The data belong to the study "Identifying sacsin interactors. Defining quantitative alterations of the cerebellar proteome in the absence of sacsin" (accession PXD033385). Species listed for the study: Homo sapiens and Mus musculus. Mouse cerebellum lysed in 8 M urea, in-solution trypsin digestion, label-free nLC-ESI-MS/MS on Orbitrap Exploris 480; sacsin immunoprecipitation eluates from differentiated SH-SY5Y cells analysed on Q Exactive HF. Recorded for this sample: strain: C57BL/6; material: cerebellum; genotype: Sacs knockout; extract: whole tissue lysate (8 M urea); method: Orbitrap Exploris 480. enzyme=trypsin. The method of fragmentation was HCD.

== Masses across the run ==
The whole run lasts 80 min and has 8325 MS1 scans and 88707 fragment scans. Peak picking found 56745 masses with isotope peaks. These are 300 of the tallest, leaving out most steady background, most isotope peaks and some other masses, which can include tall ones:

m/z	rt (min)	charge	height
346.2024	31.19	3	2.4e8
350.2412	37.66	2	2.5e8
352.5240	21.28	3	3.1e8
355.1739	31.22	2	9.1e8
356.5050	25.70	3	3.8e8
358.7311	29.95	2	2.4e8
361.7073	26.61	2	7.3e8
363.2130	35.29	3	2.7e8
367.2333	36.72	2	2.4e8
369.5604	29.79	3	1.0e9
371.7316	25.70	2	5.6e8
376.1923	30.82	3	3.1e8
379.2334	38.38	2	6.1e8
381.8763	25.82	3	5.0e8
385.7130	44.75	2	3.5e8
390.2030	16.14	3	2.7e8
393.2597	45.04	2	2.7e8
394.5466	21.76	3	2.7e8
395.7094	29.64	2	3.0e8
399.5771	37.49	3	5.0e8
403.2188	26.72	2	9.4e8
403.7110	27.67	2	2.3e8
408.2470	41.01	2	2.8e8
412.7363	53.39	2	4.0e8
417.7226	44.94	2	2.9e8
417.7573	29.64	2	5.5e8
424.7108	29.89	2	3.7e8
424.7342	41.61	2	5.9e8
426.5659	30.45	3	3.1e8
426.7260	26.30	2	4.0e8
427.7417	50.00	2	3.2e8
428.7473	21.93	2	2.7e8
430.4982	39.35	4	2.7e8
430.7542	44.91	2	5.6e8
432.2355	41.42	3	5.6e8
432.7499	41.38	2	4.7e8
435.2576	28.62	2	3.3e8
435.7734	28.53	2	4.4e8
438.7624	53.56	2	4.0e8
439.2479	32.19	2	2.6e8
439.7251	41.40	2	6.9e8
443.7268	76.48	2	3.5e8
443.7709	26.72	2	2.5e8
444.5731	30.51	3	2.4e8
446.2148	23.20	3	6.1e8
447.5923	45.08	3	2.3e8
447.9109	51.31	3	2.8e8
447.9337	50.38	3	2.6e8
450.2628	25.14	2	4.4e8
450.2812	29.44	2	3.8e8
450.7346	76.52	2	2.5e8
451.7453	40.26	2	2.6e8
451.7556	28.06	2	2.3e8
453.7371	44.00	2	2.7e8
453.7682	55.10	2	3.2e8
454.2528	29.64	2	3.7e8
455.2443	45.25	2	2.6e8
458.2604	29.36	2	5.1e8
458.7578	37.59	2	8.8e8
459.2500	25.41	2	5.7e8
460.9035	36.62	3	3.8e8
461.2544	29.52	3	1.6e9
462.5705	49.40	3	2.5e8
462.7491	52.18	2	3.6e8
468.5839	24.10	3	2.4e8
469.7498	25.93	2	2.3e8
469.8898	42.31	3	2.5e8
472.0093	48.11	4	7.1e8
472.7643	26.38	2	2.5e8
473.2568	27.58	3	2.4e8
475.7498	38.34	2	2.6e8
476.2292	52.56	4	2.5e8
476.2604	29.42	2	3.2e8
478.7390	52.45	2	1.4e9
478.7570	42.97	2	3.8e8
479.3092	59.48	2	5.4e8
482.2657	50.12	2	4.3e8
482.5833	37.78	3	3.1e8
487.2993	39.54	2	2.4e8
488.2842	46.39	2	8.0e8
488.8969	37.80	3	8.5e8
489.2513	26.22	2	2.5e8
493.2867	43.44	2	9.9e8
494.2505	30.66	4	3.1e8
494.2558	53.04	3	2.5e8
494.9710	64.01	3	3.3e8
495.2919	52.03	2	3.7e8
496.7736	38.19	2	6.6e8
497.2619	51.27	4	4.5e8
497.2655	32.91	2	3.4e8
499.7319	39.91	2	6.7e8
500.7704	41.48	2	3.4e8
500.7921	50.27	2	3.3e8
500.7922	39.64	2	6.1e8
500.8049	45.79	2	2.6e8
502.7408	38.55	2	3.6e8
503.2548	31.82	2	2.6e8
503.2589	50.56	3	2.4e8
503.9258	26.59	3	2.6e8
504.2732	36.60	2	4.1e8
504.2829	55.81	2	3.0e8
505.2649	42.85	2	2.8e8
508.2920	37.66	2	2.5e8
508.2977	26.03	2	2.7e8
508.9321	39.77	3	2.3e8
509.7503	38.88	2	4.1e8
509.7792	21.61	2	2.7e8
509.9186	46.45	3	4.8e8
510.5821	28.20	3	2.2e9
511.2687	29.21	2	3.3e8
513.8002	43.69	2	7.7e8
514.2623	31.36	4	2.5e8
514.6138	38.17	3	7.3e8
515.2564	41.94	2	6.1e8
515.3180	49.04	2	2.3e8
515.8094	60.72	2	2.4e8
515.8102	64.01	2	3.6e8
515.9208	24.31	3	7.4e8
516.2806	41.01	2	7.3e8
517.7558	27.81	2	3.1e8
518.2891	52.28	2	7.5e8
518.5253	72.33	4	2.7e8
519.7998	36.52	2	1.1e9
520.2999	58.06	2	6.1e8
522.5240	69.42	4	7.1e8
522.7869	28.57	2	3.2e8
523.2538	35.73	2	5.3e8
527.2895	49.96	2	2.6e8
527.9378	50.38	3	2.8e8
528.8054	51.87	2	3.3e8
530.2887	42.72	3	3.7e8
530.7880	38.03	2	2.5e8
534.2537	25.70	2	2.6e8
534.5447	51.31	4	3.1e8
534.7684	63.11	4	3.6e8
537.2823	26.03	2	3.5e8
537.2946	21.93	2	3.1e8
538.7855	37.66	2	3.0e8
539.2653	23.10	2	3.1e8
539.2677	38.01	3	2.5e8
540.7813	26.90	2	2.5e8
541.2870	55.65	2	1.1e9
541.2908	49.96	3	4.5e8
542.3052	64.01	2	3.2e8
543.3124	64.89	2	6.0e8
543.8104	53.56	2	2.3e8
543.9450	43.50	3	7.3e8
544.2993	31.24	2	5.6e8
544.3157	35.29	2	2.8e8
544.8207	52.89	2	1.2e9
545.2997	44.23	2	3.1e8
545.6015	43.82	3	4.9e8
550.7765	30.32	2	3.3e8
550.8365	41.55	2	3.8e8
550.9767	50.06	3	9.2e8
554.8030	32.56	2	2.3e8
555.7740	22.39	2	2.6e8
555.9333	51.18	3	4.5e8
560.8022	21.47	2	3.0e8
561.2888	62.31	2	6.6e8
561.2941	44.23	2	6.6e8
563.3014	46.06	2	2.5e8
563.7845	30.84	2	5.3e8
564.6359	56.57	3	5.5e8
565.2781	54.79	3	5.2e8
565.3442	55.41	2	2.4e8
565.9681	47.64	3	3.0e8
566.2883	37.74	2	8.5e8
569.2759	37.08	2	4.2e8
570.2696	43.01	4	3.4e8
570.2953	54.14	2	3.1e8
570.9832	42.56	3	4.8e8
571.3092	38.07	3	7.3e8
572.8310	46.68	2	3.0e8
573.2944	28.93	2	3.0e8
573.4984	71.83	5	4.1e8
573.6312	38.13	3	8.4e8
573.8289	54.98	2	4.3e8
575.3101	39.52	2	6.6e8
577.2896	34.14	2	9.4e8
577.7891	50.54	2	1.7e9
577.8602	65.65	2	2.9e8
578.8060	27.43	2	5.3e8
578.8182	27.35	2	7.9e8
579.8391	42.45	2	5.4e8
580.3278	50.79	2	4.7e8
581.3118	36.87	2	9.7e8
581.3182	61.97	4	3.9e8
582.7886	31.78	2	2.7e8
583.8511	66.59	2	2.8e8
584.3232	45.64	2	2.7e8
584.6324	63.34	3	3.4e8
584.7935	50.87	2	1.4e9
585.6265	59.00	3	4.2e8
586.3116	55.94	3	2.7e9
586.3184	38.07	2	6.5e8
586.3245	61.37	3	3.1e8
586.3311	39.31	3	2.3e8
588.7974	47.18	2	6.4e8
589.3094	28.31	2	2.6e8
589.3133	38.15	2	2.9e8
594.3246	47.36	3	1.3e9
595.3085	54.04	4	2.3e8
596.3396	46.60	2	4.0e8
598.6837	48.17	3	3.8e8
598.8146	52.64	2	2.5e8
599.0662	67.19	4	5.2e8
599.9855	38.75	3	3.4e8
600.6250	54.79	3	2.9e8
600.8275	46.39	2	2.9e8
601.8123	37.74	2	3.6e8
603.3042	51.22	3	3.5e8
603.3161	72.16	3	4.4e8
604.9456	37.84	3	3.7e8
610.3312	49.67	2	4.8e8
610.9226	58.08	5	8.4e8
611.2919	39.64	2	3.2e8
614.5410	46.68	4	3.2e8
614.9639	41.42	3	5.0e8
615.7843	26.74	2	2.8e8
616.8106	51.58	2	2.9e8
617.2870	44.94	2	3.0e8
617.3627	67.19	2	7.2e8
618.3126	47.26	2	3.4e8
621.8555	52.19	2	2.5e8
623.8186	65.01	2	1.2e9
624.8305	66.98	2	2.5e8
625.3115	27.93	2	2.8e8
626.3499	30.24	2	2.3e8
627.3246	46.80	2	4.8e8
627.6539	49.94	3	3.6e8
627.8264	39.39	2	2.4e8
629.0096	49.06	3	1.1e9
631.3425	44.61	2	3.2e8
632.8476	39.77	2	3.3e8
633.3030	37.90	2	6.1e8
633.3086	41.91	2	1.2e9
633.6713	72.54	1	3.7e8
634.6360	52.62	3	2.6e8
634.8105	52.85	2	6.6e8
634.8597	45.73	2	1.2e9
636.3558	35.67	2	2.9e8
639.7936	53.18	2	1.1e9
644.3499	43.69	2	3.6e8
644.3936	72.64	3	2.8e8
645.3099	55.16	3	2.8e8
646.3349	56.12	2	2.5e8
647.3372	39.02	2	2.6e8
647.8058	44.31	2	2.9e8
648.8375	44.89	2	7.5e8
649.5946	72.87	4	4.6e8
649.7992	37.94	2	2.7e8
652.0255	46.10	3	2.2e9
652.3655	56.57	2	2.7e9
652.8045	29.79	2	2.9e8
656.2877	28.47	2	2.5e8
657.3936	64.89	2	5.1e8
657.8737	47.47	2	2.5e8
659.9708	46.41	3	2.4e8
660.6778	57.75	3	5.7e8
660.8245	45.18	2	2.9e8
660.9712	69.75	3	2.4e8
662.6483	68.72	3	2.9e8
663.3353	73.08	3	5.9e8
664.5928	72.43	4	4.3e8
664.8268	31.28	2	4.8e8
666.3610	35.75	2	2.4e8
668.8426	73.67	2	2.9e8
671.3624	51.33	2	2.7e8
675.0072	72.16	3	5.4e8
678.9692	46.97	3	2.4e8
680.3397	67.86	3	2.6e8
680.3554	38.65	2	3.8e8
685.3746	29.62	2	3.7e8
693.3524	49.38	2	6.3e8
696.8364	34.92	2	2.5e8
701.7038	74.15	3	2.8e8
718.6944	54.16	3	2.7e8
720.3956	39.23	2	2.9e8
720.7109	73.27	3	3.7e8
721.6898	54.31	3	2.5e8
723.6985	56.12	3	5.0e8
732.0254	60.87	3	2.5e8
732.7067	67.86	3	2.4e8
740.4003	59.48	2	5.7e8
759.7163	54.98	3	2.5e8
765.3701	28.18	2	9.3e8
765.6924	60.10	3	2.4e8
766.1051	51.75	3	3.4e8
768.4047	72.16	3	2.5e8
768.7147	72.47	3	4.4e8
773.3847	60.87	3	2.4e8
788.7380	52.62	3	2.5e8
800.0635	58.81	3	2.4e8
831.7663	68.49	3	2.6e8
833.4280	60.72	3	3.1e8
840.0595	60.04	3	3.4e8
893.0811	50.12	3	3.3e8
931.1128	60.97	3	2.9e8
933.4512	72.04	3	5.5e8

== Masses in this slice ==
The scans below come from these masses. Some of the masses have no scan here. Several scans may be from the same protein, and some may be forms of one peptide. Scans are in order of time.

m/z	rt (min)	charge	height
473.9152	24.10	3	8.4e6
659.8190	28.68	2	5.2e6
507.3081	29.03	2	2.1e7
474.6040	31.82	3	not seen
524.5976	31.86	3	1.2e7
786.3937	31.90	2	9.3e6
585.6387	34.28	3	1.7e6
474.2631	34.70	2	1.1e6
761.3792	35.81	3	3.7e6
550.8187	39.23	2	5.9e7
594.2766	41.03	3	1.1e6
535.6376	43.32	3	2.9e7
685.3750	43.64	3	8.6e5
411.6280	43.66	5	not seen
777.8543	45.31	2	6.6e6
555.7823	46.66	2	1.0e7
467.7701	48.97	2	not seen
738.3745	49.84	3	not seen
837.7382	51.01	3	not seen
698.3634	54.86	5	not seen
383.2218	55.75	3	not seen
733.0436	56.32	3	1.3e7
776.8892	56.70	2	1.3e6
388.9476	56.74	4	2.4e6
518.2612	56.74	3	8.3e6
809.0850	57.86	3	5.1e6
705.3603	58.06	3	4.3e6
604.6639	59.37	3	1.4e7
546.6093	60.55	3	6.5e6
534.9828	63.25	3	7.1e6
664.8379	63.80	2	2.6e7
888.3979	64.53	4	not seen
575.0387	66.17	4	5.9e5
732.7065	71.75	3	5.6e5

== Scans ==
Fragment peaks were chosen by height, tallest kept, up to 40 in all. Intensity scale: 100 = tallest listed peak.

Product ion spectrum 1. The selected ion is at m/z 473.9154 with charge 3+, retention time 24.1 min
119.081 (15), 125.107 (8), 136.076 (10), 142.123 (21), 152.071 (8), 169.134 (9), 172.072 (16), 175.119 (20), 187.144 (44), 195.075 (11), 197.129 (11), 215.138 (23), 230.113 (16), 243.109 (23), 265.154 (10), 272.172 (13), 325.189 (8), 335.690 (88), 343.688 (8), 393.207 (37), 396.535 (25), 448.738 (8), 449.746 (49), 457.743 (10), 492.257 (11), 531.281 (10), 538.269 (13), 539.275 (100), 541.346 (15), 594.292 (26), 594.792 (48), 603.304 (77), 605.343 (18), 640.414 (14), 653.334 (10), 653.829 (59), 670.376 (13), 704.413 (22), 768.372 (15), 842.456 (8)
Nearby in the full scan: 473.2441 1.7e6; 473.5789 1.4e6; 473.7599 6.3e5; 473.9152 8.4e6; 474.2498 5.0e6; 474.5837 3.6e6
Peak assignments: no assignments
ID: unidentified

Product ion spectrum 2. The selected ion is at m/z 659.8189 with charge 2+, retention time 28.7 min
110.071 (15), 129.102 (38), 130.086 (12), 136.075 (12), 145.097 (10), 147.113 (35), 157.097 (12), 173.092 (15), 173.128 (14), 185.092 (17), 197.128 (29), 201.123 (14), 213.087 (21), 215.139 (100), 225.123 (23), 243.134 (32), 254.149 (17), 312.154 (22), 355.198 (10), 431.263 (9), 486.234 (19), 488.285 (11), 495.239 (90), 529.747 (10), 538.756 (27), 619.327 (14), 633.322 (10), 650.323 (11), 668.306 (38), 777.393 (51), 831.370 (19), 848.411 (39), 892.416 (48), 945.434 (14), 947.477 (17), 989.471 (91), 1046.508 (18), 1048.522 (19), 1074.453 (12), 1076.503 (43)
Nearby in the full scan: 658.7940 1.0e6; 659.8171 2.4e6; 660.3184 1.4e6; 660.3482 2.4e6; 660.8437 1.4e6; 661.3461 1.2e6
Peak assignments:
y1-H2O 129.102
y1-NH3 130.086
y1 147.113
int SP-CO 157.097
int LS-CO 173.128
int SP 185.092
int LS 201.123
int PD 213.087
a2 215.139
b2-H2O 225.123
b2 243.134
b3-H2O 312.154
y9-H2O^2 486.234
y4 488.285
y9^2 495.239
y10-H2O^2 529.747
y10^2 538.756
y5 619.327
y7 777.393
y8 892.416
y9 989.471
y10 1076.503
ID: ELSPDGTMNQVK
Confidence: confident
Protein: Apolipoprotein D (Apod, P51910)

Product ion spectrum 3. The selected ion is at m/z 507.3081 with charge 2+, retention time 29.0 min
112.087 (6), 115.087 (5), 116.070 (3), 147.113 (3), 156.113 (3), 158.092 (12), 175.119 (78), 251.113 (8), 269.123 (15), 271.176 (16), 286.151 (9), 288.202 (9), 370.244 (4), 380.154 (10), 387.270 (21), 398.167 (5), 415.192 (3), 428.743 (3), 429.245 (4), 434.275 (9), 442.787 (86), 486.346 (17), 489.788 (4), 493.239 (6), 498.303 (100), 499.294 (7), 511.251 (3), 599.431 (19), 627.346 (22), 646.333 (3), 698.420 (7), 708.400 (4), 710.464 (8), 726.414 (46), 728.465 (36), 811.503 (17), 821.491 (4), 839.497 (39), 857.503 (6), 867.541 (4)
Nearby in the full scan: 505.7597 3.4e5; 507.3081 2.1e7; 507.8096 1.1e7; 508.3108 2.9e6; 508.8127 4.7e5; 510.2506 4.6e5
Peak assignments:
immonium R-NH3 112.087
y1-NH3 158.092
y1 175.119
b2-NH3 269.123
y2-NH3 271.176
b2 286.151
y2 288.202
y3-NH3 370.244
y3 387.270
b3-NH3 398.167
b3 415.192
y7-NH3^2 434.275
y7^2 442.787
precursor-H2O^2 498.303
b4-NH3 511.251
b5 627.346
a6 698.420
b6-H2O 708.400
b6 726.414
y6 728.465
a7 811.503
b7-H2O 821.491
b7 839.497
y7-NH3 867.541
ID: ERELVVLR
Confidence: confident
Protein: Ankyrin-2 (Ank2, Q8C8R3)

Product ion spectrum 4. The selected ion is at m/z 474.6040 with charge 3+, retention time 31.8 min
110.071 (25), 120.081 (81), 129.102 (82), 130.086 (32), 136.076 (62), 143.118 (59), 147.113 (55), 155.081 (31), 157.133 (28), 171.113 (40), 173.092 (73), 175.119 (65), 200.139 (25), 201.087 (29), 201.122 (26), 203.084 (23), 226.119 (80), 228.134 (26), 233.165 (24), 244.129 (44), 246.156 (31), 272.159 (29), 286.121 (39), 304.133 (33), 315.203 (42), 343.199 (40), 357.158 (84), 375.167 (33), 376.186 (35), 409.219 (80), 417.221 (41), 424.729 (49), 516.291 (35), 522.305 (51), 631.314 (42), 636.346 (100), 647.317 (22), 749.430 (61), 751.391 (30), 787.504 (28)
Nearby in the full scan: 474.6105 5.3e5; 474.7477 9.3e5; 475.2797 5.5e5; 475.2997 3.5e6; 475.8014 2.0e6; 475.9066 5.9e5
Peak assignments:
y1-H2O 129.102
y1-NH3 130.086
immonium Y 136.076
a2 143.118
y1 147.113
b2 171.113
a4 315.203
b4 343.199
y8 787.504
ID: VAATYEAGALSLKK
Confidence: probable
Protein: Alsin (Als2, Q920R0)

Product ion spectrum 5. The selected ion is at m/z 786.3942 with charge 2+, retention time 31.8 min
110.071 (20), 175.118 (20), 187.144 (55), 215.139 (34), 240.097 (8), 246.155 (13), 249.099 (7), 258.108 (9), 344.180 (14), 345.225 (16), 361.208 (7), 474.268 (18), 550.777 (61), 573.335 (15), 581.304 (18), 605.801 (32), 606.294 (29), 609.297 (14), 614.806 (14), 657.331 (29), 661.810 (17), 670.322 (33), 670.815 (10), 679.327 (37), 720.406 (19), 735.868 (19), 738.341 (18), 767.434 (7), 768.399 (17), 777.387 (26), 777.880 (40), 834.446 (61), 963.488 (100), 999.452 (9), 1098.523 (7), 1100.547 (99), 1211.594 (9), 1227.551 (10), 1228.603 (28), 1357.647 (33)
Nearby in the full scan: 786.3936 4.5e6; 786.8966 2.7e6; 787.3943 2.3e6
Peak assignments:
immonium H 110.071
y1 175.118
a2 187.144
b2 215.139
int EQ-H2O 240.097
y2 246.155
int EQ 258.108
b3 344.180
y3 345.225
y4 474.268
y9^2 550.777
y5 573.335
a5 581.304
y10-H2O^2 605.801
y10-NH3^2 606.294
b5 609.297
y10^2 614.806
y11-H2O^2 670.322
y11-NH3^2 670.815
y11^2 679.327
y6 720.406
y12^2 735.868
b6 738.341
precursor-H2O^2 777.387
precursor-NH3^2 777.880
y7 834.446
y8 963.488
b8 999.452
b9 1098.523
y9 1100.547
b10 1227.551
y10 1228.603
y11 1357.647
ID: TLEQHENFVEVAR
Confidence: confident
Protein: Ankyrin-1 (Ank1, Q02357)

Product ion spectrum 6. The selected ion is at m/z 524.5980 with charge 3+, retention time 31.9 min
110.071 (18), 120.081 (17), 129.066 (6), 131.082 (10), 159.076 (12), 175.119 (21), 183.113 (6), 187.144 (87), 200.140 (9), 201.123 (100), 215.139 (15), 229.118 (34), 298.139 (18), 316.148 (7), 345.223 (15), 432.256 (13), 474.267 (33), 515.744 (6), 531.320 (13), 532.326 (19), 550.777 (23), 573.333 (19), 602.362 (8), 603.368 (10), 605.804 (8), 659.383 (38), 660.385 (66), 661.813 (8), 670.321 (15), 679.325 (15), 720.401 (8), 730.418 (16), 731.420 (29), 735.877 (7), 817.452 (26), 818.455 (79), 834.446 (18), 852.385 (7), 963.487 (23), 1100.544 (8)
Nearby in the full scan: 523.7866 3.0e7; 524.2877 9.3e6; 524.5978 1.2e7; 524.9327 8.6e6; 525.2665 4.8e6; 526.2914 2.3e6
Same neutral mass as scan 5, in a different charge state and at about the same time. The peaks in common include that scan's y5, y6, y7, y8, y9, y9^2, y11^2 and y12^2.
Peak assignments:
immonium H 110.071
immonium F 120.081
y1 175.119
a2 187.144
b2 215.139
y3 345.223
y4 474.267
y9^2 550.777
y5 573.333
y10-H2O^2 605.804
y11-H2O^2 670.321
y11^2 679.325
y6 720.401
y12^2 735.877
y7 834.446
b7 852.385
y8 963.487
y9 1100.544
ID: TLEQHENFVEVAR
Confidence: confident
Protein: Ankyrin-1 (Ank1, Q02357)
Probable second peptide in the scan: DLSAGAVSAVR/2 at m/z 523.28, with b2 229.118, b3 316.148, y4 432.256, y5 531.320, y6 602.362, y7 659.383, y8 730.418, y9 817.452

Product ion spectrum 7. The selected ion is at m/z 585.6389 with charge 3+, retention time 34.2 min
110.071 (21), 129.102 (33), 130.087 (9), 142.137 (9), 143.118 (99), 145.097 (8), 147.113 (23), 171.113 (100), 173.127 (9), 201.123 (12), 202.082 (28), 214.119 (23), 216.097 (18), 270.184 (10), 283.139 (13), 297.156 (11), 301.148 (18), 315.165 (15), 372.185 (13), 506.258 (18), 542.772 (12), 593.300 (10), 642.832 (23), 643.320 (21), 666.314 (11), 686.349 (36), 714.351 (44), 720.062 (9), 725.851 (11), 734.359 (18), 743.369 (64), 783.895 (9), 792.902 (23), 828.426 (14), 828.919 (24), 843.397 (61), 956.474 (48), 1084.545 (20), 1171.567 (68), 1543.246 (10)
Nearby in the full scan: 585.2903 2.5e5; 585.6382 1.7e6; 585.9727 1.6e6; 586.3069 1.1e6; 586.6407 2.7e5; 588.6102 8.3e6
Peak assignments:
immonium H 110.071
y1-H2O 129.102
y1-NH3 130.087
a2 143.118
y1 147.113
b2 171.113
int SL-CO 173.127
int SL 201.123
int NS 202.082
int VN 214.119
int SQ 216.097
b3 270.184
int NSL-H2O 297.156
int NSL 315.165
y5 506.258
y10^2 542.772
y12^2 642.832
y6 643.320
y13^2 686.349
y7 714.351
y14-H2O^2 734.359
y14^2 743.369
y15-H2O^2 783.895
y15^2 792.902
y16^2 828.426
y8 843.397
y9 956.474
y10 1084.545
y11 1171.567
ID: VAVNSLSQLEAHNTGSK
Confidence: confident
Protein: Zinc finger protein 385B (Znf385b, Q8BXJ8)

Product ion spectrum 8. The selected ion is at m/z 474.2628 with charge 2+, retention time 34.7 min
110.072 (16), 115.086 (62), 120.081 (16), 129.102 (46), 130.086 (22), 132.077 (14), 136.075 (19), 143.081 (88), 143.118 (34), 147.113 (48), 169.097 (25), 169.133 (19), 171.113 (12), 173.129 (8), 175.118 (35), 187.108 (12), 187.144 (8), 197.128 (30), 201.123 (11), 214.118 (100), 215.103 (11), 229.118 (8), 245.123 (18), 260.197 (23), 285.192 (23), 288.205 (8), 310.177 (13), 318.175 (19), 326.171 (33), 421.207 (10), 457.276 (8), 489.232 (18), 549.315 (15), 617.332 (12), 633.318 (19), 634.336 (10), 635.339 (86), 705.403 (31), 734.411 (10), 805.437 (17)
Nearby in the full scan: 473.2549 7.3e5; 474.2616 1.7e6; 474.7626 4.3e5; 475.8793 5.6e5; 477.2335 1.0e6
Peak assignments: no assignments
ID: no peptide assigned

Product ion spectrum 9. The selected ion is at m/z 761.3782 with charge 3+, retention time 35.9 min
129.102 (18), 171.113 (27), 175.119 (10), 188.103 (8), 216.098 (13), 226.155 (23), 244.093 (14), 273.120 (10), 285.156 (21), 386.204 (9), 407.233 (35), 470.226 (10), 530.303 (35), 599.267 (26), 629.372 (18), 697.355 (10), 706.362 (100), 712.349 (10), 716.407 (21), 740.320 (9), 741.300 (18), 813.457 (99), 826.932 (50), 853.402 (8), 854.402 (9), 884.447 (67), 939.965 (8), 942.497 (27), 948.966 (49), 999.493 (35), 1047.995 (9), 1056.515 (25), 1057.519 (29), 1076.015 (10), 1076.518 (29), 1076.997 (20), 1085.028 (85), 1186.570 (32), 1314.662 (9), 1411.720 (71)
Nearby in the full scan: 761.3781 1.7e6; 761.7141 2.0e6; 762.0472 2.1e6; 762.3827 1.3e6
Peak assignments:
b2 171.113
y1 175.119
int NT-CO 188.103
int NT 216.098
int PK 226.155
int DGA 244.093
int GNT 273.120
b3 285.156
b4 386.204
y8^2 407.233
int PKED 470.226
y5 530.303
int PKEDE 599.267
y6 629.372
y13-H2O^2 697.355
y13^2 706.362
y7 716.407
b8-H2O 740.320
b8-NH3 741.300
y8 813.457
y16^2 826.932
b9-H2O 853.402
b9-H2O isotope 854.402
y17^2 884.447
y18-H2O^2 939.965
y9 942.497
y18^2 948.966
y19^2 999.493
y20-NH3^2 1047.995
y20^2 1056.515
y10 1057.519
y21-H2O^2 1076.015
y21-NH3^2 1076.518
y21^2 1085.028
y11 1186.570
y12 1314.662
y13 1411.720
ID: IGNTEDGALPKEDEPSVGQVAR
Confidence: confident
Protein: (E3-independent) E2 ubiquitin-conjugating enzyme UBE2O (Ube2o, Q6ZPJ3)

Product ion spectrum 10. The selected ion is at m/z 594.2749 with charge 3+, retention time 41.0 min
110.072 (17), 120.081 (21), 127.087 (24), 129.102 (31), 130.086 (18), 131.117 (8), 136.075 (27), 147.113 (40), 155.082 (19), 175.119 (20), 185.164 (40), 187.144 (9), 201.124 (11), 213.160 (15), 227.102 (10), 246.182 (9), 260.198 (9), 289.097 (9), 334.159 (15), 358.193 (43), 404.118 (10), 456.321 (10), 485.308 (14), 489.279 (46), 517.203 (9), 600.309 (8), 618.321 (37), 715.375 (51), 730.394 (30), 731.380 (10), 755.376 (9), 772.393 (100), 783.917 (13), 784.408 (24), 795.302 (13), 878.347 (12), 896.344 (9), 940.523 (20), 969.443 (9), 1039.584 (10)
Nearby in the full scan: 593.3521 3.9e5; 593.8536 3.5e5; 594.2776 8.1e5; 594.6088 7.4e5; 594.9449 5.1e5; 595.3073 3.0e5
Peak assignments:
int GP-CO 127.087
immonium Y 136.075
int GP 155.082
y1 175.119
int SL 201.124
int PE 227.102
int C(cam)Q 289.097
y7^2 358.193
y5 489.279
b4 517.203
y6-H2O 600.309
y6 618.321
y7 715.375
y8-NH3 755.376
y8 772.393
b6 795.302
b7-H2O 878.347
b7 896.344
ID: LC(cam)QDYDTIGPEGGSLR
Confidence: confident
Protein: Ankyrin-1 (Ank1, Q02357)

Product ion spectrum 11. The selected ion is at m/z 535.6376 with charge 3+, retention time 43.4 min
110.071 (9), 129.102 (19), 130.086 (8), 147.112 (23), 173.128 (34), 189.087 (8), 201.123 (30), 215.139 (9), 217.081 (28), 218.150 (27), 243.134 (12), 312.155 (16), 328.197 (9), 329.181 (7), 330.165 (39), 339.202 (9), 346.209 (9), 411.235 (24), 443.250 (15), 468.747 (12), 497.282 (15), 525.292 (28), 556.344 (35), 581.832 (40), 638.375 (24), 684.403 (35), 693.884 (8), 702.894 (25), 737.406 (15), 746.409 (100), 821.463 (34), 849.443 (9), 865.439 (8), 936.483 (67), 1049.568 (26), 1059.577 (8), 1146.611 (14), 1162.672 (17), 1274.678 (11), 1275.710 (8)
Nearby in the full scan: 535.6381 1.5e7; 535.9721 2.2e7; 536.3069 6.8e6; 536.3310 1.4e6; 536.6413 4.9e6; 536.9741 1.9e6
Peak assignments:
immonium H 110.071
y1-H2O 129.102
y1-NH3 130.086
y1 147.112
a2 173.128
int SE-CO 189.087
b2 201.123
int EI-CO 215.139
int SE 217.081
y2 218.150
int EI 243.134
b3-H2O 312.155
y3-H2O 328.197
y3-NH3 329.181
b3 330.165
int PIQ 339.202
y3 346.209
y8^2 411.235
b4 443.250
y9^2 468.747
y11^2 581.832
y12^2 638.375
y7 684.403
y13-H2O^2 693.884
y13^2 702.894
y14-H2O^2 737.406
y14^2 746.409
y8 821.463
y9 936.483
b10 1049.568
b11 1146.611
ID: ISEILLDHGAPIQAK
Confidence: confident
Protein: Ankyrin-1 (Ank1, Q02357)

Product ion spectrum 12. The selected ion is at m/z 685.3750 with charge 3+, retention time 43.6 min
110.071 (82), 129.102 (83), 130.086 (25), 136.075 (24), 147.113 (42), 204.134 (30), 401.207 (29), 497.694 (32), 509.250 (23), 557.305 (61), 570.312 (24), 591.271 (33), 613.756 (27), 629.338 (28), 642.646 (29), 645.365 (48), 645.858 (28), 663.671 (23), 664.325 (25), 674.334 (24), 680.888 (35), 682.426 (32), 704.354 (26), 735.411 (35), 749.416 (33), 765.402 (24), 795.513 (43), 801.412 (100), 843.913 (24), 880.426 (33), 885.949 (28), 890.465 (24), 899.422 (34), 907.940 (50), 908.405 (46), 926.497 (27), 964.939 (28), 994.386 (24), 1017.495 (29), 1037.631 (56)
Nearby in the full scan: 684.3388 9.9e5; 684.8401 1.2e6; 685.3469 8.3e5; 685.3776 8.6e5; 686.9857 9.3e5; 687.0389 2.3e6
Peak assignments:
immonium H 110.071
y1-H2O 129.102
y1-NH3 130.086
y1 147.113
y2 204.134
y10^2 509.250
y6 557.305
b11^2 645.365
b12^2 680.888
b6 682.426
b13^2 749.416
y8 765.402
b7 795.513
y9 880.426
b16^2 890.465
y10 1017.495
b9 1037.631
ID: VRLAELLLEHDAHPNAAGK
Confidence: confident
Protein: Ankyrin-1 (Ank1, Q02357)

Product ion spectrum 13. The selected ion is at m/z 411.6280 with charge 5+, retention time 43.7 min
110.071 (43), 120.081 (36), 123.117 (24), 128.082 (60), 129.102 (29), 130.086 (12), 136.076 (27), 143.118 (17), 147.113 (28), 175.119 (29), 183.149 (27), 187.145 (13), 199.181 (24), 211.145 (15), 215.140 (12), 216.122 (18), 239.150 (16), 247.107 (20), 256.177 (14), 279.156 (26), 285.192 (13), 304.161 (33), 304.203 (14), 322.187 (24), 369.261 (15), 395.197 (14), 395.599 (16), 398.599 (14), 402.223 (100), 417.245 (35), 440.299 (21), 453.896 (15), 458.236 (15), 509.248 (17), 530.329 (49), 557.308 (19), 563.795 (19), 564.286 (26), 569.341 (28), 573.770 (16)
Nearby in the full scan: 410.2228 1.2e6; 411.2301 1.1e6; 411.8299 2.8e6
Same neutral mass as scan 12, in a different charge state and at about the same time. Shared peaks include that scan's y1, y6 and y10^2.
Peak assignments:
immonium H 110.071
b2-NH3^2 120.081
y1-H2O 129.102
y1-NH3 130.086
y1 147.113
b2-NH3 239.150
b2 256.177
y6^2 279.156
b3 369.261
b4 440.299
y13^3 458.236
y10^2 509.248
y6 557.308
b5 569.341
y11^2 573.770
ID: VRLAELLLEHDAHPNAAGK
Confidence: confident
Protein: Ankyrin-1 (Ank1, Q02357)

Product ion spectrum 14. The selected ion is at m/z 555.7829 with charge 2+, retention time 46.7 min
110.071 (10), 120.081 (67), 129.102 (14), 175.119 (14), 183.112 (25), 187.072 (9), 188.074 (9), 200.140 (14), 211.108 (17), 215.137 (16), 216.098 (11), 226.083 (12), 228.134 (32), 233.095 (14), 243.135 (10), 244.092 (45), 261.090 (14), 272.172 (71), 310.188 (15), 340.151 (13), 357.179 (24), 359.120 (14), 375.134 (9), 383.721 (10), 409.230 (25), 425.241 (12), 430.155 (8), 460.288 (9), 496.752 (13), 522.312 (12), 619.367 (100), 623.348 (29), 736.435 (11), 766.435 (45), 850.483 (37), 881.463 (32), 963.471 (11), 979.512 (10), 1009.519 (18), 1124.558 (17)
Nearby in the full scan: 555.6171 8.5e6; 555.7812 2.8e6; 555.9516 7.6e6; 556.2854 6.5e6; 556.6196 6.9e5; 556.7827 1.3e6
Peak assignments:
y1 175.119
a2 233.095
b2 261.090
b3 375.134
y4 460.288
y5 623.348
y6 736.435
y7 850.483
y8 979.512
ID: MENLYTALR
Confidence: confident
Protein: Ankyrin-1 (Ank1, Q02357)
Probable second peptide in the scan: LNELADQDFPLHPR/3 at m/z 555.62, with b2 228.134, y2 272.172, b3 357.179, y3 409.230, y4 522.312, y5 619.367, y6 766.435, y7 881.463, y8 1009.519

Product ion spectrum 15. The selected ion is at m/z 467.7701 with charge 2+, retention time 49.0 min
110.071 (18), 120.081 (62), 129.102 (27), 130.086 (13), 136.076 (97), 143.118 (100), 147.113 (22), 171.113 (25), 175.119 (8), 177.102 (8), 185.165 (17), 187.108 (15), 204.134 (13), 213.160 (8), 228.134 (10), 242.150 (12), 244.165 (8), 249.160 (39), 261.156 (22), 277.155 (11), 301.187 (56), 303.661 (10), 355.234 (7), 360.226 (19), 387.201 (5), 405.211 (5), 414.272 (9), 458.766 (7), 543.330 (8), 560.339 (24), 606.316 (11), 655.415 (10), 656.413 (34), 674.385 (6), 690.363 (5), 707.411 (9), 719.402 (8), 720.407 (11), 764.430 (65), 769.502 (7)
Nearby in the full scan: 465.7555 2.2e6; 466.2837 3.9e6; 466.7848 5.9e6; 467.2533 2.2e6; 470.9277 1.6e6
Peak assignments:
immonium F 120.081
y1-H2O 129.102
y1-NH3 130.086
a2 143.118
y1 147.113
b2 171.113
int IV-CO 185.165
y2-NH3 187.108
y2 204.134
int IV 213.160
b3 228.134
y3 261.156
y4 360.226
int LGFS 405.211
precursor-H2O^2 458.766
y6 560.339
b7 674.385
y7 707.411
y8 764.430
ID: GLGFSIVGGK
Confidence: confident
Protein: Pro-interleukin-16 (Il16, O54824)

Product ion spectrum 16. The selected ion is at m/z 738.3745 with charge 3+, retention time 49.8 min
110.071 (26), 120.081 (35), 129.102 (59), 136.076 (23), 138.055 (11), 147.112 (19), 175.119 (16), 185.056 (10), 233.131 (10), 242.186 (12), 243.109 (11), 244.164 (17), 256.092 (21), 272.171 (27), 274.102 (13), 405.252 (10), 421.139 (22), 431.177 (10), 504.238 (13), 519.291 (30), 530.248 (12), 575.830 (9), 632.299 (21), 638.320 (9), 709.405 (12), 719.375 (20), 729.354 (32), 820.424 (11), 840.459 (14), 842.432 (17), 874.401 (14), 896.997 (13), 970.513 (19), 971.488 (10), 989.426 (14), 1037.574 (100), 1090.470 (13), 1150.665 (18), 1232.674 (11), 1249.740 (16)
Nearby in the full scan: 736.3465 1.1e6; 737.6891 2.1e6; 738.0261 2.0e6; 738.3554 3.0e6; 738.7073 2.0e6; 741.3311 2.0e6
Peak assignments:
immonium H 110.071
y1-H2O 129.102
y1 147.112
b2-H2O 185.056
b3-H2O 256.092
b3 274.102
b4 421.139
int DDTV 431.177
y10^2 519.291
y11^2 575.830
y16^2 840.459
y17^2 896.997
y18^2 970.513
y10 1037.574
y11 1150.665
y12 1249.740
ID: DSAM(ox)IDDTVVIPSHQVSALAK
Confidence: probable
Protein: Ankyrin-2 (Ank2, Q8C8R3)
Probable second peptide in the scan: LKYPLEEFTTDNQQEEAR/3 at m/z 737.69, with y1 175.119, b2 242.186, b3 405.252, y4 504.238, y5 632.299, y7 874.401, y8 989.426, y9 1090.470

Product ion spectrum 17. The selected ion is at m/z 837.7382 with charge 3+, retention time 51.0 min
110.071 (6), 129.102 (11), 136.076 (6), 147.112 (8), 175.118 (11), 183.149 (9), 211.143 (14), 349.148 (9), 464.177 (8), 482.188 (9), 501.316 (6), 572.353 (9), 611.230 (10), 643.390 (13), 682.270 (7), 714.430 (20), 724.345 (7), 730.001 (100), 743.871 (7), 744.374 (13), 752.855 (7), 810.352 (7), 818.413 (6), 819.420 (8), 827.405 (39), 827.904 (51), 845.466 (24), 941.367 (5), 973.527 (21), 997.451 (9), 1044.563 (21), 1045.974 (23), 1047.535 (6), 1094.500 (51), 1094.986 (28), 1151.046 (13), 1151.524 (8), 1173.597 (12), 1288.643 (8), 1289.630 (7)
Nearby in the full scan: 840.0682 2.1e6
Peak assignments:
y1 175.118
a2 183.149
b2 211.143
y20^3 730.001
y14^2 752.855
y15^2 810.352
y18^2 997.451
y19^2 1045.974
y20^2 1094.500
y21^2 1151.046
ID: IPLPPSWTDNPRDSGEGDTTSLR
Confidence: probable
Protein: Ankyrin-1 (Ank1, Q02357)
Probable second peptide in the scan: QGPTDEAQMAAAAALAR/2 at m/z 836.41, with y5 501.316, y6 572.353, y7 643.390, y8 714.430, y9 845.466, y10 973.527, y11 1044.563

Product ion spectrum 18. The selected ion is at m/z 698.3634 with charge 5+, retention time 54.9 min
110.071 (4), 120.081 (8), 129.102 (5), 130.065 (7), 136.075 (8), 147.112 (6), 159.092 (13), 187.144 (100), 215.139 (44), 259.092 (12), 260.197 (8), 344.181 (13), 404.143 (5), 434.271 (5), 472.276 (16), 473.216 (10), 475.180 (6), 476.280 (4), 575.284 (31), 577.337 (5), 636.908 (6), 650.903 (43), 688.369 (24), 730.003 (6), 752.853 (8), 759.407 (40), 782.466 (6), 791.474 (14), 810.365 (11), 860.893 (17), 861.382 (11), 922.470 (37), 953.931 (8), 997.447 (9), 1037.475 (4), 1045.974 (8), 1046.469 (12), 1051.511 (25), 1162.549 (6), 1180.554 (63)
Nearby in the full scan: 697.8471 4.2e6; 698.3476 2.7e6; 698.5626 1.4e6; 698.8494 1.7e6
Compared with scan 17, the neutral mass is about 976.59 Da heavier. Recurring here: that scan's y14^2, y15^2, y18^2, y19^2 and y20^3.
Peak assignments:
immonium H 110.071
immonium F 120.081
immonium W 159.092
b11^3 434.271
y4 476.280
y5 577.337
b11^2 650.903
y20^3 730.003
y14^2 752.853
b14-H2O^2 782.466
b14^2 791.474
y15^2 810.365
y16^2 860.893
y17^2 953.931
y18^2 997.447
y19^2 1045.974
y19^2 isotope 1046.469
ID: FHRPIGLRIPLPPSWTDNPRDSGEGDTTSLR
Confidence: probable
Protein: Ankyrin-1 (Ank1, Q02357)

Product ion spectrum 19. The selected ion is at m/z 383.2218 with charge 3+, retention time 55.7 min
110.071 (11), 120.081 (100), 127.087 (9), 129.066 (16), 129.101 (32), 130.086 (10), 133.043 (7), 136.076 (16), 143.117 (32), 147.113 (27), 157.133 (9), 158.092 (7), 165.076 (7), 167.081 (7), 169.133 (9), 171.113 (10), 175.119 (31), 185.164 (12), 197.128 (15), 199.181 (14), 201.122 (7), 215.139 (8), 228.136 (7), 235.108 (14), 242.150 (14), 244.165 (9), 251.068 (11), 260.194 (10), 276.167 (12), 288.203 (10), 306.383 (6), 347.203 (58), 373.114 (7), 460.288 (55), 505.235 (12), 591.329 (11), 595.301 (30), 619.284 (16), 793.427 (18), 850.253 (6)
Peak assignments:
b2 129.066
y1-NH3 158.092
y1 175.119
b3 242.150
y2 276.167
y3 347.203
y4 460.288
y5 591.329
y7 793.427
ID: GAILTTMLATR
Confidence: confident
Protein: Calcium/calmodulin-dependent protein kinase type II subunit beta (Camk2b, P28652) (or a close relative)

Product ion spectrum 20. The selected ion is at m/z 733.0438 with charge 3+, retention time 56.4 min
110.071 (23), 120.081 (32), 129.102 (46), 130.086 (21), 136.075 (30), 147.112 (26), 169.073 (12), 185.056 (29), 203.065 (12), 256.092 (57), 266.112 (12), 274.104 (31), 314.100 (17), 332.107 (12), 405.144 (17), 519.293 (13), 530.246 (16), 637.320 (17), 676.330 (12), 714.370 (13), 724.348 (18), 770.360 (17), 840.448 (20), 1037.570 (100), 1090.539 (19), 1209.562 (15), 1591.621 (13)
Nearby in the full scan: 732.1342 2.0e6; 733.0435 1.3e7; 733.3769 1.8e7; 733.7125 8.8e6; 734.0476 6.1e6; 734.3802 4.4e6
Compared with scan 16, the neutral mass is about 15.99 Da lighter. Recurring here: scan 16's b3, y1, y10, y10^2 and y16^2. Shifted by that mass: that scan's b4 to 405.144.
Peak assignments:
immonium H 110.071
y1-H2O 129.102
y1-NH3 130.086
y1 147.112
b2-H2O 185.056
b2 203.065
b3-H2O 256.092
b3 274.104
int DDT-H2O 314.100
int DDT 332.107
b4 405.144
y10^2 519.293
y16^2 840.448
y10 1037.570
ID: DSAMIDDTVVIPSHQVSALAK
Confidence: probable
Protein: Ankyrin-2 (Ank2, Q8C8R3)

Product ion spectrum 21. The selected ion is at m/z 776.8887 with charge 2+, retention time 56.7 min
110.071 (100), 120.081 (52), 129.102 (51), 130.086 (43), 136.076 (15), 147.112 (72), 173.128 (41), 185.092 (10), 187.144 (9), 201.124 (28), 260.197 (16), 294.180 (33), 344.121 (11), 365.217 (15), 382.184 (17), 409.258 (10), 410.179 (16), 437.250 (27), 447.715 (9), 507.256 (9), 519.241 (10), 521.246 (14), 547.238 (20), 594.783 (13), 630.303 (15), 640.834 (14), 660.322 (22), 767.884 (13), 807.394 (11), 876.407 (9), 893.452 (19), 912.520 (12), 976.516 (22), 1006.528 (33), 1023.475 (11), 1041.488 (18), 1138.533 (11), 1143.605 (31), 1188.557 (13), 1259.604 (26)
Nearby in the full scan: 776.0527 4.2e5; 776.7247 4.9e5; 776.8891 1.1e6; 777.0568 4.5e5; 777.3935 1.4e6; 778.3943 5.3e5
Peak assignments:
immonium H 110.071
immonium F 120.081
y1-H2O 129.102
y1-NH3 130.086
y1 147.112
y2 294.180
y3 365.217
a4 382.184
b4 410.179
b8^2 447.715
a5 519.241
b9^2 521.246
b5 547.238
b10^2 594.783
b11^2 630.303
y10^2 640.834
b6 660.322
precursor-H2O^2 767.884
b7 807.394
b8-H2O 876.407
y7 893.452
y8 1006.528
b9-H2O 1023.475
b9 1041.488
y9 1143.605
b10 1188.557
b11 1259.604
ID: SGQHHIFSFFAFK
Confidence: confident
Protein: Ankyrin-2 (Ank2, Q8C8R3)

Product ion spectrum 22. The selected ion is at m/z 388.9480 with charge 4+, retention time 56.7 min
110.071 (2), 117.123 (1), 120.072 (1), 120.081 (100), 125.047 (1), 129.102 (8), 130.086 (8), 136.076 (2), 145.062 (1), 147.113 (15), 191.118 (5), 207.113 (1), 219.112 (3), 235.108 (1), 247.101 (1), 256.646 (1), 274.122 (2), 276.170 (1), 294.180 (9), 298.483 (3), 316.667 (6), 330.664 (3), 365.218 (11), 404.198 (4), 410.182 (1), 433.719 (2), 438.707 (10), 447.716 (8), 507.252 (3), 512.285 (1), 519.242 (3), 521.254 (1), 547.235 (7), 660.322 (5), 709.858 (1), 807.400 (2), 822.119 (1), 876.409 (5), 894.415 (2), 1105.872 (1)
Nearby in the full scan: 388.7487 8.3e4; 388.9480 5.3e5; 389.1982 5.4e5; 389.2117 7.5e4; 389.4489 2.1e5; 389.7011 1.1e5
The same neutral mass as scan 21, in a different charge state and at about the same time. Shared peaks include scan 21's b5, b6, b7, b8^2, b9^2, y1, y2 and y3.
Peak assignments:
immonium H 110.071
immonium F 120.081
y1-H2O 129.102
y1-NH3 130.086
b2 145.062
y1 147.113
int FA-CO 191.118
int FS-CO 207.113
int FA 219.112
int FS 235.108
y4^2 256.646
b5^2 274.122
y2-H2O 276.170
y2 294.180
b6^2 330.664
y3 365.218
b7^2 404.198
b4 410.182
b8-H2O^2 438.707
b8^2 447.716
y4 512.285
a5 519.242
b9^2 521.254
b5 547.235
b6 660.322
b7 807.400
b8-H2O 876.409
b8 894.415
ID: SGQHHIFSFFAFK
Confidence: confident
Protein: Ankyrin-2 (Ank2, Q8C8R3)

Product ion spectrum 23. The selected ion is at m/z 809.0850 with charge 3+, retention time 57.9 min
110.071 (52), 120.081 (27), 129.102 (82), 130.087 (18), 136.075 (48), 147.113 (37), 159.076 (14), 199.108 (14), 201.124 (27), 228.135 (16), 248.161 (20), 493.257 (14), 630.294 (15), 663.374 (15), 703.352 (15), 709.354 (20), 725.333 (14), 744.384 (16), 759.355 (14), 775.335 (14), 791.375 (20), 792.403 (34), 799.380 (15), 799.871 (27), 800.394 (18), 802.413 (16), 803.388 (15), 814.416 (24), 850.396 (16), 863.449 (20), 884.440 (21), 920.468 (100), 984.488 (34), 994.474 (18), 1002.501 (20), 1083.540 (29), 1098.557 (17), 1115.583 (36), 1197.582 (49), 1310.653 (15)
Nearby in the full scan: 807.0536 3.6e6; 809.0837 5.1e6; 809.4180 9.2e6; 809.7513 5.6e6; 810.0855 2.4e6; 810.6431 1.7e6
Peak assignments:
y1-H2O 129.102
y1-NH3 130.087
immonium Y 136.075
y1 147.113
int AS 159.076
int TV 201.124
int LN 228.135
y2 248.161
b5 630.294
y6 663.374
b13-H2O^2 744.384
y7 792.403
b7 814.416
y8 863.449
b8-NH3 884.440
y9 920.468
b9-H2O 984.488
b9 1002.501
y10 1083.540
b10-NH3 1098.557
b10 1115.583
y11 1197.582
y12 1310.653
ID: KNQMQIASTLLNYGAETNTVTK
Confidence: confident
Protein: Ankyrin-2 (Ank2, Q8C8R3)

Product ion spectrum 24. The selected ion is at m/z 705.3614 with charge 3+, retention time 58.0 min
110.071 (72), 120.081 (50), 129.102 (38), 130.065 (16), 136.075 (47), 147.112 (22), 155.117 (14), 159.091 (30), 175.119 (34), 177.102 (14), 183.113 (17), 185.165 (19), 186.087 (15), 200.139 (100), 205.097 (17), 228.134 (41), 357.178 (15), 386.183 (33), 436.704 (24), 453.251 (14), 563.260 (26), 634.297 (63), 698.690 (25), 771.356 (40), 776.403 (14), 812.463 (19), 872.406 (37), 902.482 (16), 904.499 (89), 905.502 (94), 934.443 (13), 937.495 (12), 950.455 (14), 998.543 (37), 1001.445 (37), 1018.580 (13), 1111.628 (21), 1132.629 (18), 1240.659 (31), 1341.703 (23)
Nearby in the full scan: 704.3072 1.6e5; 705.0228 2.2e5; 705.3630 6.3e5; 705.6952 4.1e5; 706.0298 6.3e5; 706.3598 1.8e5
Peak assignments:
immonium H 110.071
immonium W 159.091
y1 175.119
a2 185.165
y6^2 386.183
y7^2 436.704
y4 563.260
y5 634.297
precursor-H2O^3 698.690
y6 771.356
b7 812.463
y7 872.406
y15^2 950.455
b8 998.543
y8 1001.445
b9 1111.628
b10 1240.659
b11 1341.703
ID: LVNRIESWLETHAMQER selected as M+2
Confidence: confident
Protein: (E3-independent) E2 ubiquitin-conjugating enzyme UBE2O (Ube2o, Q6ZPJ3)

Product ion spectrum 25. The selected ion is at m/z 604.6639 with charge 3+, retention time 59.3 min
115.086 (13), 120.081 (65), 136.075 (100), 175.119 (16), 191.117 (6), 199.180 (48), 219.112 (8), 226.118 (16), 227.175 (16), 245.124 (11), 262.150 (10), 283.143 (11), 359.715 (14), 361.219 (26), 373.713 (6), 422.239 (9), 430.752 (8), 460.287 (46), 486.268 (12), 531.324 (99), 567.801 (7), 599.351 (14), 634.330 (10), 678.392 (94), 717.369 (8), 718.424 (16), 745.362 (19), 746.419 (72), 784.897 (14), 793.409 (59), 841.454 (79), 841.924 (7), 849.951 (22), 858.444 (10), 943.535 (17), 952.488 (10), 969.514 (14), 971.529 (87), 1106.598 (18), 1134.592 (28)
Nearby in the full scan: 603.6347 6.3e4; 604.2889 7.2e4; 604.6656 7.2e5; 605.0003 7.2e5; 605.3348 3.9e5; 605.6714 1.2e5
Peak assignments:
immonium F 120.081
immonium Y 136.075
y1 175.119
int FA-CO 191.117
a2 199.180
int FA 219.112
int PQ 226.118
b2 227.175
y2-NH3 245.124
y2 262.150
y3 361.219
b6^2 373.713
b7^2 422.239
y4 460.287
b8^2 486.268
y5 531.324
b9^2 567.801
b5 599.351
y6 678.392
a6 718.424
b6 746.419
y13-NH3^2 784.897
y13^2 793.409
y7 841.454
y14^2 849.951
a8 943.535
y8-NH3 952.488
y8 969.514
b8 971.529
a9 1106.598
b9 1134.592
ID: IITRDFPQYFAVVSR
Confidence: confident
Protein: Ankyrin-2 (Ank2, Q8C8R3)

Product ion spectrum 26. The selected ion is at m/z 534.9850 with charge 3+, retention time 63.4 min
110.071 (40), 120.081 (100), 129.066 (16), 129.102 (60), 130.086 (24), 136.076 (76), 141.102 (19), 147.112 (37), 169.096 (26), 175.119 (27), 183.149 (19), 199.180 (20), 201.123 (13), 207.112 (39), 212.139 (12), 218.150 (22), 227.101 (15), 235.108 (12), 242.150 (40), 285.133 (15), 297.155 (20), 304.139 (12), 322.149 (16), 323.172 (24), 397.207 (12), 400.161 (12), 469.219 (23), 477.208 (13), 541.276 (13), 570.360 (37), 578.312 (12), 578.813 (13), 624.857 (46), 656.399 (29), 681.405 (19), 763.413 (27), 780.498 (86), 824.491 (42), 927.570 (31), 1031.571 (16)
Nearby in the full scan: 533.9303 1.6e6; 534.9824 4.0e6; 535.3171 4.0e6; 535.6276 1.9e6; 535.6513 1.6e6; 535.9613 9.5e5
Peak assignments:
immonium H 110.071
immonium F 120.081
b2 129.066
y1-H2O 129.102
y1-NH3 130.086
int PA-CO 141.102
y1 147.112
int PA 169.096
y2-NH3 201.123
y2 218.150
b3 242.150
int HF 285.133
int PSH-H2O 304.139
int PSH 322.149
int PSHF 469.219
y6 570.360
y12^2 624.857
y13^2 681.405
y8 780.498
y9 927.570
ID: AGILPSHFPLPAAIAK
Confidence: confident
Protein: Ankyrin-2 (Ank2, Q8C8R3)

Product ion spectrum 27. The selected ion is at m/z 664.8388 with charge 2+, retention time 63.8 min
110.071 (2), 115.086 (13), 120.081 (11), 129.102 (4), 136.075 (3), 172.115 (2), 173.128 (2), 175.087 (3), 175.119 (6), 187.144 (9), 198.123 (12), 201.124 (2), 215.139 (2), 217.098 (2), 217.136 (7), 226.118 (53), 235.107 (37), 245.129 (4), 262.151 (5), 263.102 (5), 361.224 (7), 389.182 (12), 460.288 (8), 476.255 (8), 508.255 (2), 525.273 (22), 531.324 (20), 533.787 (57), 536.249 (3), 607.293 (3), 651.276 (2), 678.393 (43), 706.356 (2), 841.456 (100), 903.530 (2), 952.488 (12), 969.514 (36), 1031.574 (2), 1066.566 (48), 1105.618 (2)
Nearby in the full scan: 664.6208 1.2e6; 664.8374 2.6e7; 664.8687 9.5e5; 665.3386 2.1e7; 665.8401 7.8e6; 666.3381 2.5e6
Against scan 25, this peptide measures about 483.31 Da lighter. Shared peaks include that scan's y1, y2, y4, y5, y6, y7 and y8. Moved by the same mass: scan 25's b9 to 651.276 (b5 here).
Peak assignments:
immonium F 120.081
immonium Y 136.075
y1 175.119
int PQ-CO 198.123
int PQ 226.118
a2 235.107
int FP 245.129
y2 262.151
b2 263.102
int PQY 389.182
y4 460.288
y8-H2O^2 476.255
y9-NH3^2 525.273
y5 531.324
y9^2 533.787
int FPQY 536.249
b5 651.276
y6 678.393
int PQYFAV 706.356
y7 841.456
y8-NH3 952.488
y8 969.514
y9 1066.566
ID: DFPQYFAVVSR
Confidence: probable
Protein: Ankyrin-2 (Ank2, Q8C8R3) (or a close relative)

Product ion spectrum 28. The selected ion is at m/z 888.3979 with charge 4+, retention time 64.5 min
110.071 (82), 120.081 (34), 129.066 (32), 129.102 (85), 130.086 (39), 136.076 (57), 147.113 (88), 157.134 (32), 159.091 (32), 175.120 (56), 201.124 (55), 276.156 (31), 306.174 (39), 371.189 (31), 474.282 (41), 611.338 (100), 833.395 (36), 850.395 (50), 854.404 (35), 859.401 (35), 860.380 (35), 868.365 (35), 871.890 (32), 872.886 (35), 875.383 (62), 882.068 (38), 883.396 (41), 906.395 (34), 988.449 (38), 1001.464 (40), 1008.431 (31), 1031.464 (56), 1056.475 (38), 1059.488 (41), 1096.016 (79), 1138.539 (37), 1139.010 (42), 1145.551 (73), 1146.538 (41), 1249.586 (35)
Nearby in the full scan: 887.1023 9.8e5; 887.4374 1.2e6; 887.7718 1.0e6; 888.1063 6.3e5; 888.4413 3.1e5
Peak assignments: no assignments
ID: unknown

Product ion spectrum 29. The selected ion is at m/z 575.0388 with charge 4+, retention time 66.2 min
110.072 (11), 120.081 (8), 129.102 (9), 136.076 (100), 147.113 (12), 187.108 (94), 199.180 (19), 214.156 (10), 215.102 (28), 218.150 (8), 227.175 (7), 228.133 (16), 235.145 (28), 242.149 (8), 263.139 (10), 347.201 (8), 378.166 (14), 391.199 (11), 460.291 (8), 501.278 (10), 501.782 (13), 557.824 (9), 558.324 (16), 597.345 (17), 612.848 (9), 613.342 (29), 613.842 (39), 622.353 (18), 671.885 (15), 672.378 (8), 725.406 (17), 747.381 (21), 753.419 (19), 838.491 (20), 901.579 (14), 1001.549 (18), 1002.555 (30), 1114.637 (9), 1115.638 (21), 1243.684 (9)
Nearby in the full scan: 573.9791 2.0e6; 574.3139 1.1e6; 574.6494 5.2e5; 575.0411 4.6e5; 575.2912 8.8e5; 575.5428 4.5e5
Peak assignments:
y1-H2O 129.102
immonium Y 136.076
y1 147.113
ID: NQMQIASTLLNYGAETNTVTK
Confidence: possible
Protein: Ankyrin-2 (Ank2, Q8C8R3), if the peptide is right
Probable second peptide in the scan: DVYVQLYLQHLTAR/3 at m/z 573.64, with b2 215.102, y3 347.201, b3 378.166, y4 460.291, y5 597.345, y6 725.406, y7 838.491, y8 1001.549, y9 1114.637

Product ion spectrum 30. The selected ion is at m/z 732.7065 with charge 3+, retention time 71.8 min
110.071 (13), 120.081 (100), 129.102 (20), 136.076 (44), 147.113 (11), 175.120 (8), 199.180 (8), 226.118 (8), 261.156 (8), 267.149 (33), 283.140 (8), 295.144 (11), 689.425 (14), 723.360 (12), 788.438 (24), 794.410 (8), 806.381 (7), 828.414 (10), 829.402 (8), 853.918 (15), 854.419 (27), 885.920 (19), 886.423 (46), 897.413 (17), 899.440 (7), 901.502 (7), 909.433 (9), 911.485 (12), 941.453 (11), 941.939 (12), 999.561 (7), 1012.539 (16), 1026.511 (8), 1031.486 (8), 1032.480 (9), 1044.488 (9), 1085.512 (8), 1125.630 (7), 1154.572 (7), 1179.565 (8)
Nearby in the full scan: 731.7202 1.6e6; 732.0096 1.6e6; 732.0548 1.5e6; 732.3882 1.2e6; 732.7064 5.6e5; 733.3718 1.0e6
Peak assignments:
y1-H2O 129.102
y1 147.113
y15^2 806.381
b8 899.440
ID: LEVIEEEGKVGPDEDKPPSK selected as M+1
Confidence: possible
Alternatives: QILVGDIGDTVEDPYTSFVK (unlikely)
The evidence is split between these peptides.
Protein: Ankyrin-3 (ANK3, Q12955, Homo sapiens), if the peptide is right

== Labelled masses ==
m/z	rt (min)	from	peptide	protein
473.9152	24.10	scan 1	unknown	-
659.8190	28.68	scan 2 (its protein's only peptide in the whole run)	ELSPDGTMNQVK	Apod (rests on one peptide)
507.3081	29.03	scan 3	ERELVVLR	Ank2
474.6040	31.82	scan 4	VAATYEAGALSLKK	Als2
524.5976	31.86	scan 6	TLEQHENFVEVAR	Ank1
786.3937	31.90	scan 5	TLEQHENFVEVAR	Ank1
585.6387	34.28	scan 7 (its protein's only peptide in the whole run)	VAVNSLSQLEAHNTGSK	Znf385b (rests on one peptide)
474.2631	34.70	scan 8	unknown	-
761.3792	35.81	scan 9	IGNTEDGALPKEDEPSVGQVAR	Ube2o
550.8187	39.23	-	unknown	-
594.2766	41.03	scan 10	LC(cam)QDYDTIGPEGGSLR	Ank1
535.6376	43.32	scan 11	ISEILLDHGAPIQAK	Ank1
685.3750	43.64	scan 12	VRLAELLLEHDAHPNAAGK	Ank1
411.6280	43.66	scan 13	VRLAELLLEHDAHPNAAGK	Ank1
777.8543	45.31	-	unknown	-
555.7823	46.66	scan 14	MENLYTALR	Ank1
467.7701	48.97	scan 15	GLGFSIVGGK	Il16
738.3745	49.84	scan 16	DSAM(ox)IDDTVVIPSHQVSALAK	Ank2
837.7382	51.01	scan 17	IPLPPSWTDNPRDSGEGDTTSLR	Ank1
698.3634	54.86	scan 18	FHRPIGLRIPLPPSWTDNPRDSGEGDTTSLR	Ank1
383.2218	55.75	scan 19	GAILTTMLATR	Camk2b (or a close relative)
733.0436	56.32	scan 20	DSAMIDDTVVIPSHQVSALAK	Ank2
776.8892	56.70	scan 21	SGQHHIFSFFAFK	Ank2
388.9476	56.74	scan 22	SGQHHIFSFFAFK	Ank2
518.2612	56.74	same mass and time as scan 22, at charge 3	SGQHHIFSFFAFK	Ank2
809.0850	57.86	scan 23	KNQMQIASTLLNYGAETNTVTK	Ank2
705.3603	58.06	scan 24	LVNRIESWLETHAMQER selected as M+2	Ube2o
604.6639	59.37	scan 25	IITRDFPQYFAVVSR	Ank2
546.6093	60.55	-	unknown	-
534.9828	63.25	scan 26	AGILPSHFPLPAAIAK	Ank2
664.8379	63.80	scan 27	DFPQYFAVVSR	Ank2 (or a close relative)
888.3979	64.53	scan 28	unknown	-
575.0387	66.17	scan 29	NQMQIASTLLNYGAETNTVTK (uncertain)	Ank2, if the peptide is right
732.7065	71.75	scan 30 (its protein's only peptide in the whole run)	LEVIEEEGKVGPDEDKPPSK selected as M+1 (only a guess)	ANK3, if the peptide is right (rests on one peptide)

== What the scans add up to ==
- Scans 3, 16, 20, 21, 22, 23, 25, 26 and 27: 7 peptides of Ankyrin-2 (Ank2, Q8C8R3). These scans cover residues 639-660, 918-938, 1058-1065, 1109-1123, 1362-1374 and 2439-2454 of its 3898 residues. 1 of the peptides could also come from a close relative. Scan 29 may belong here too.
- Scans 5, 6, 10, 11, 12, 13, 14, 17 and 18: 7 peptides of Ankyrin-1 (Ank1, Q02357). These scans cover residues 283-297, 545-563, 1065-1080, 1137-1167, 1265-1277 and 1460-1468 of its 1862 residues.
- Scans 9 and 24: 2 peptides of (E3-independent) E2 ubiquitin-conjugating enzyme UBE2O (Ube2o, Q6ZPJ3). These scans cover residues 657-678 and 1135-1151 of its 1288 residues.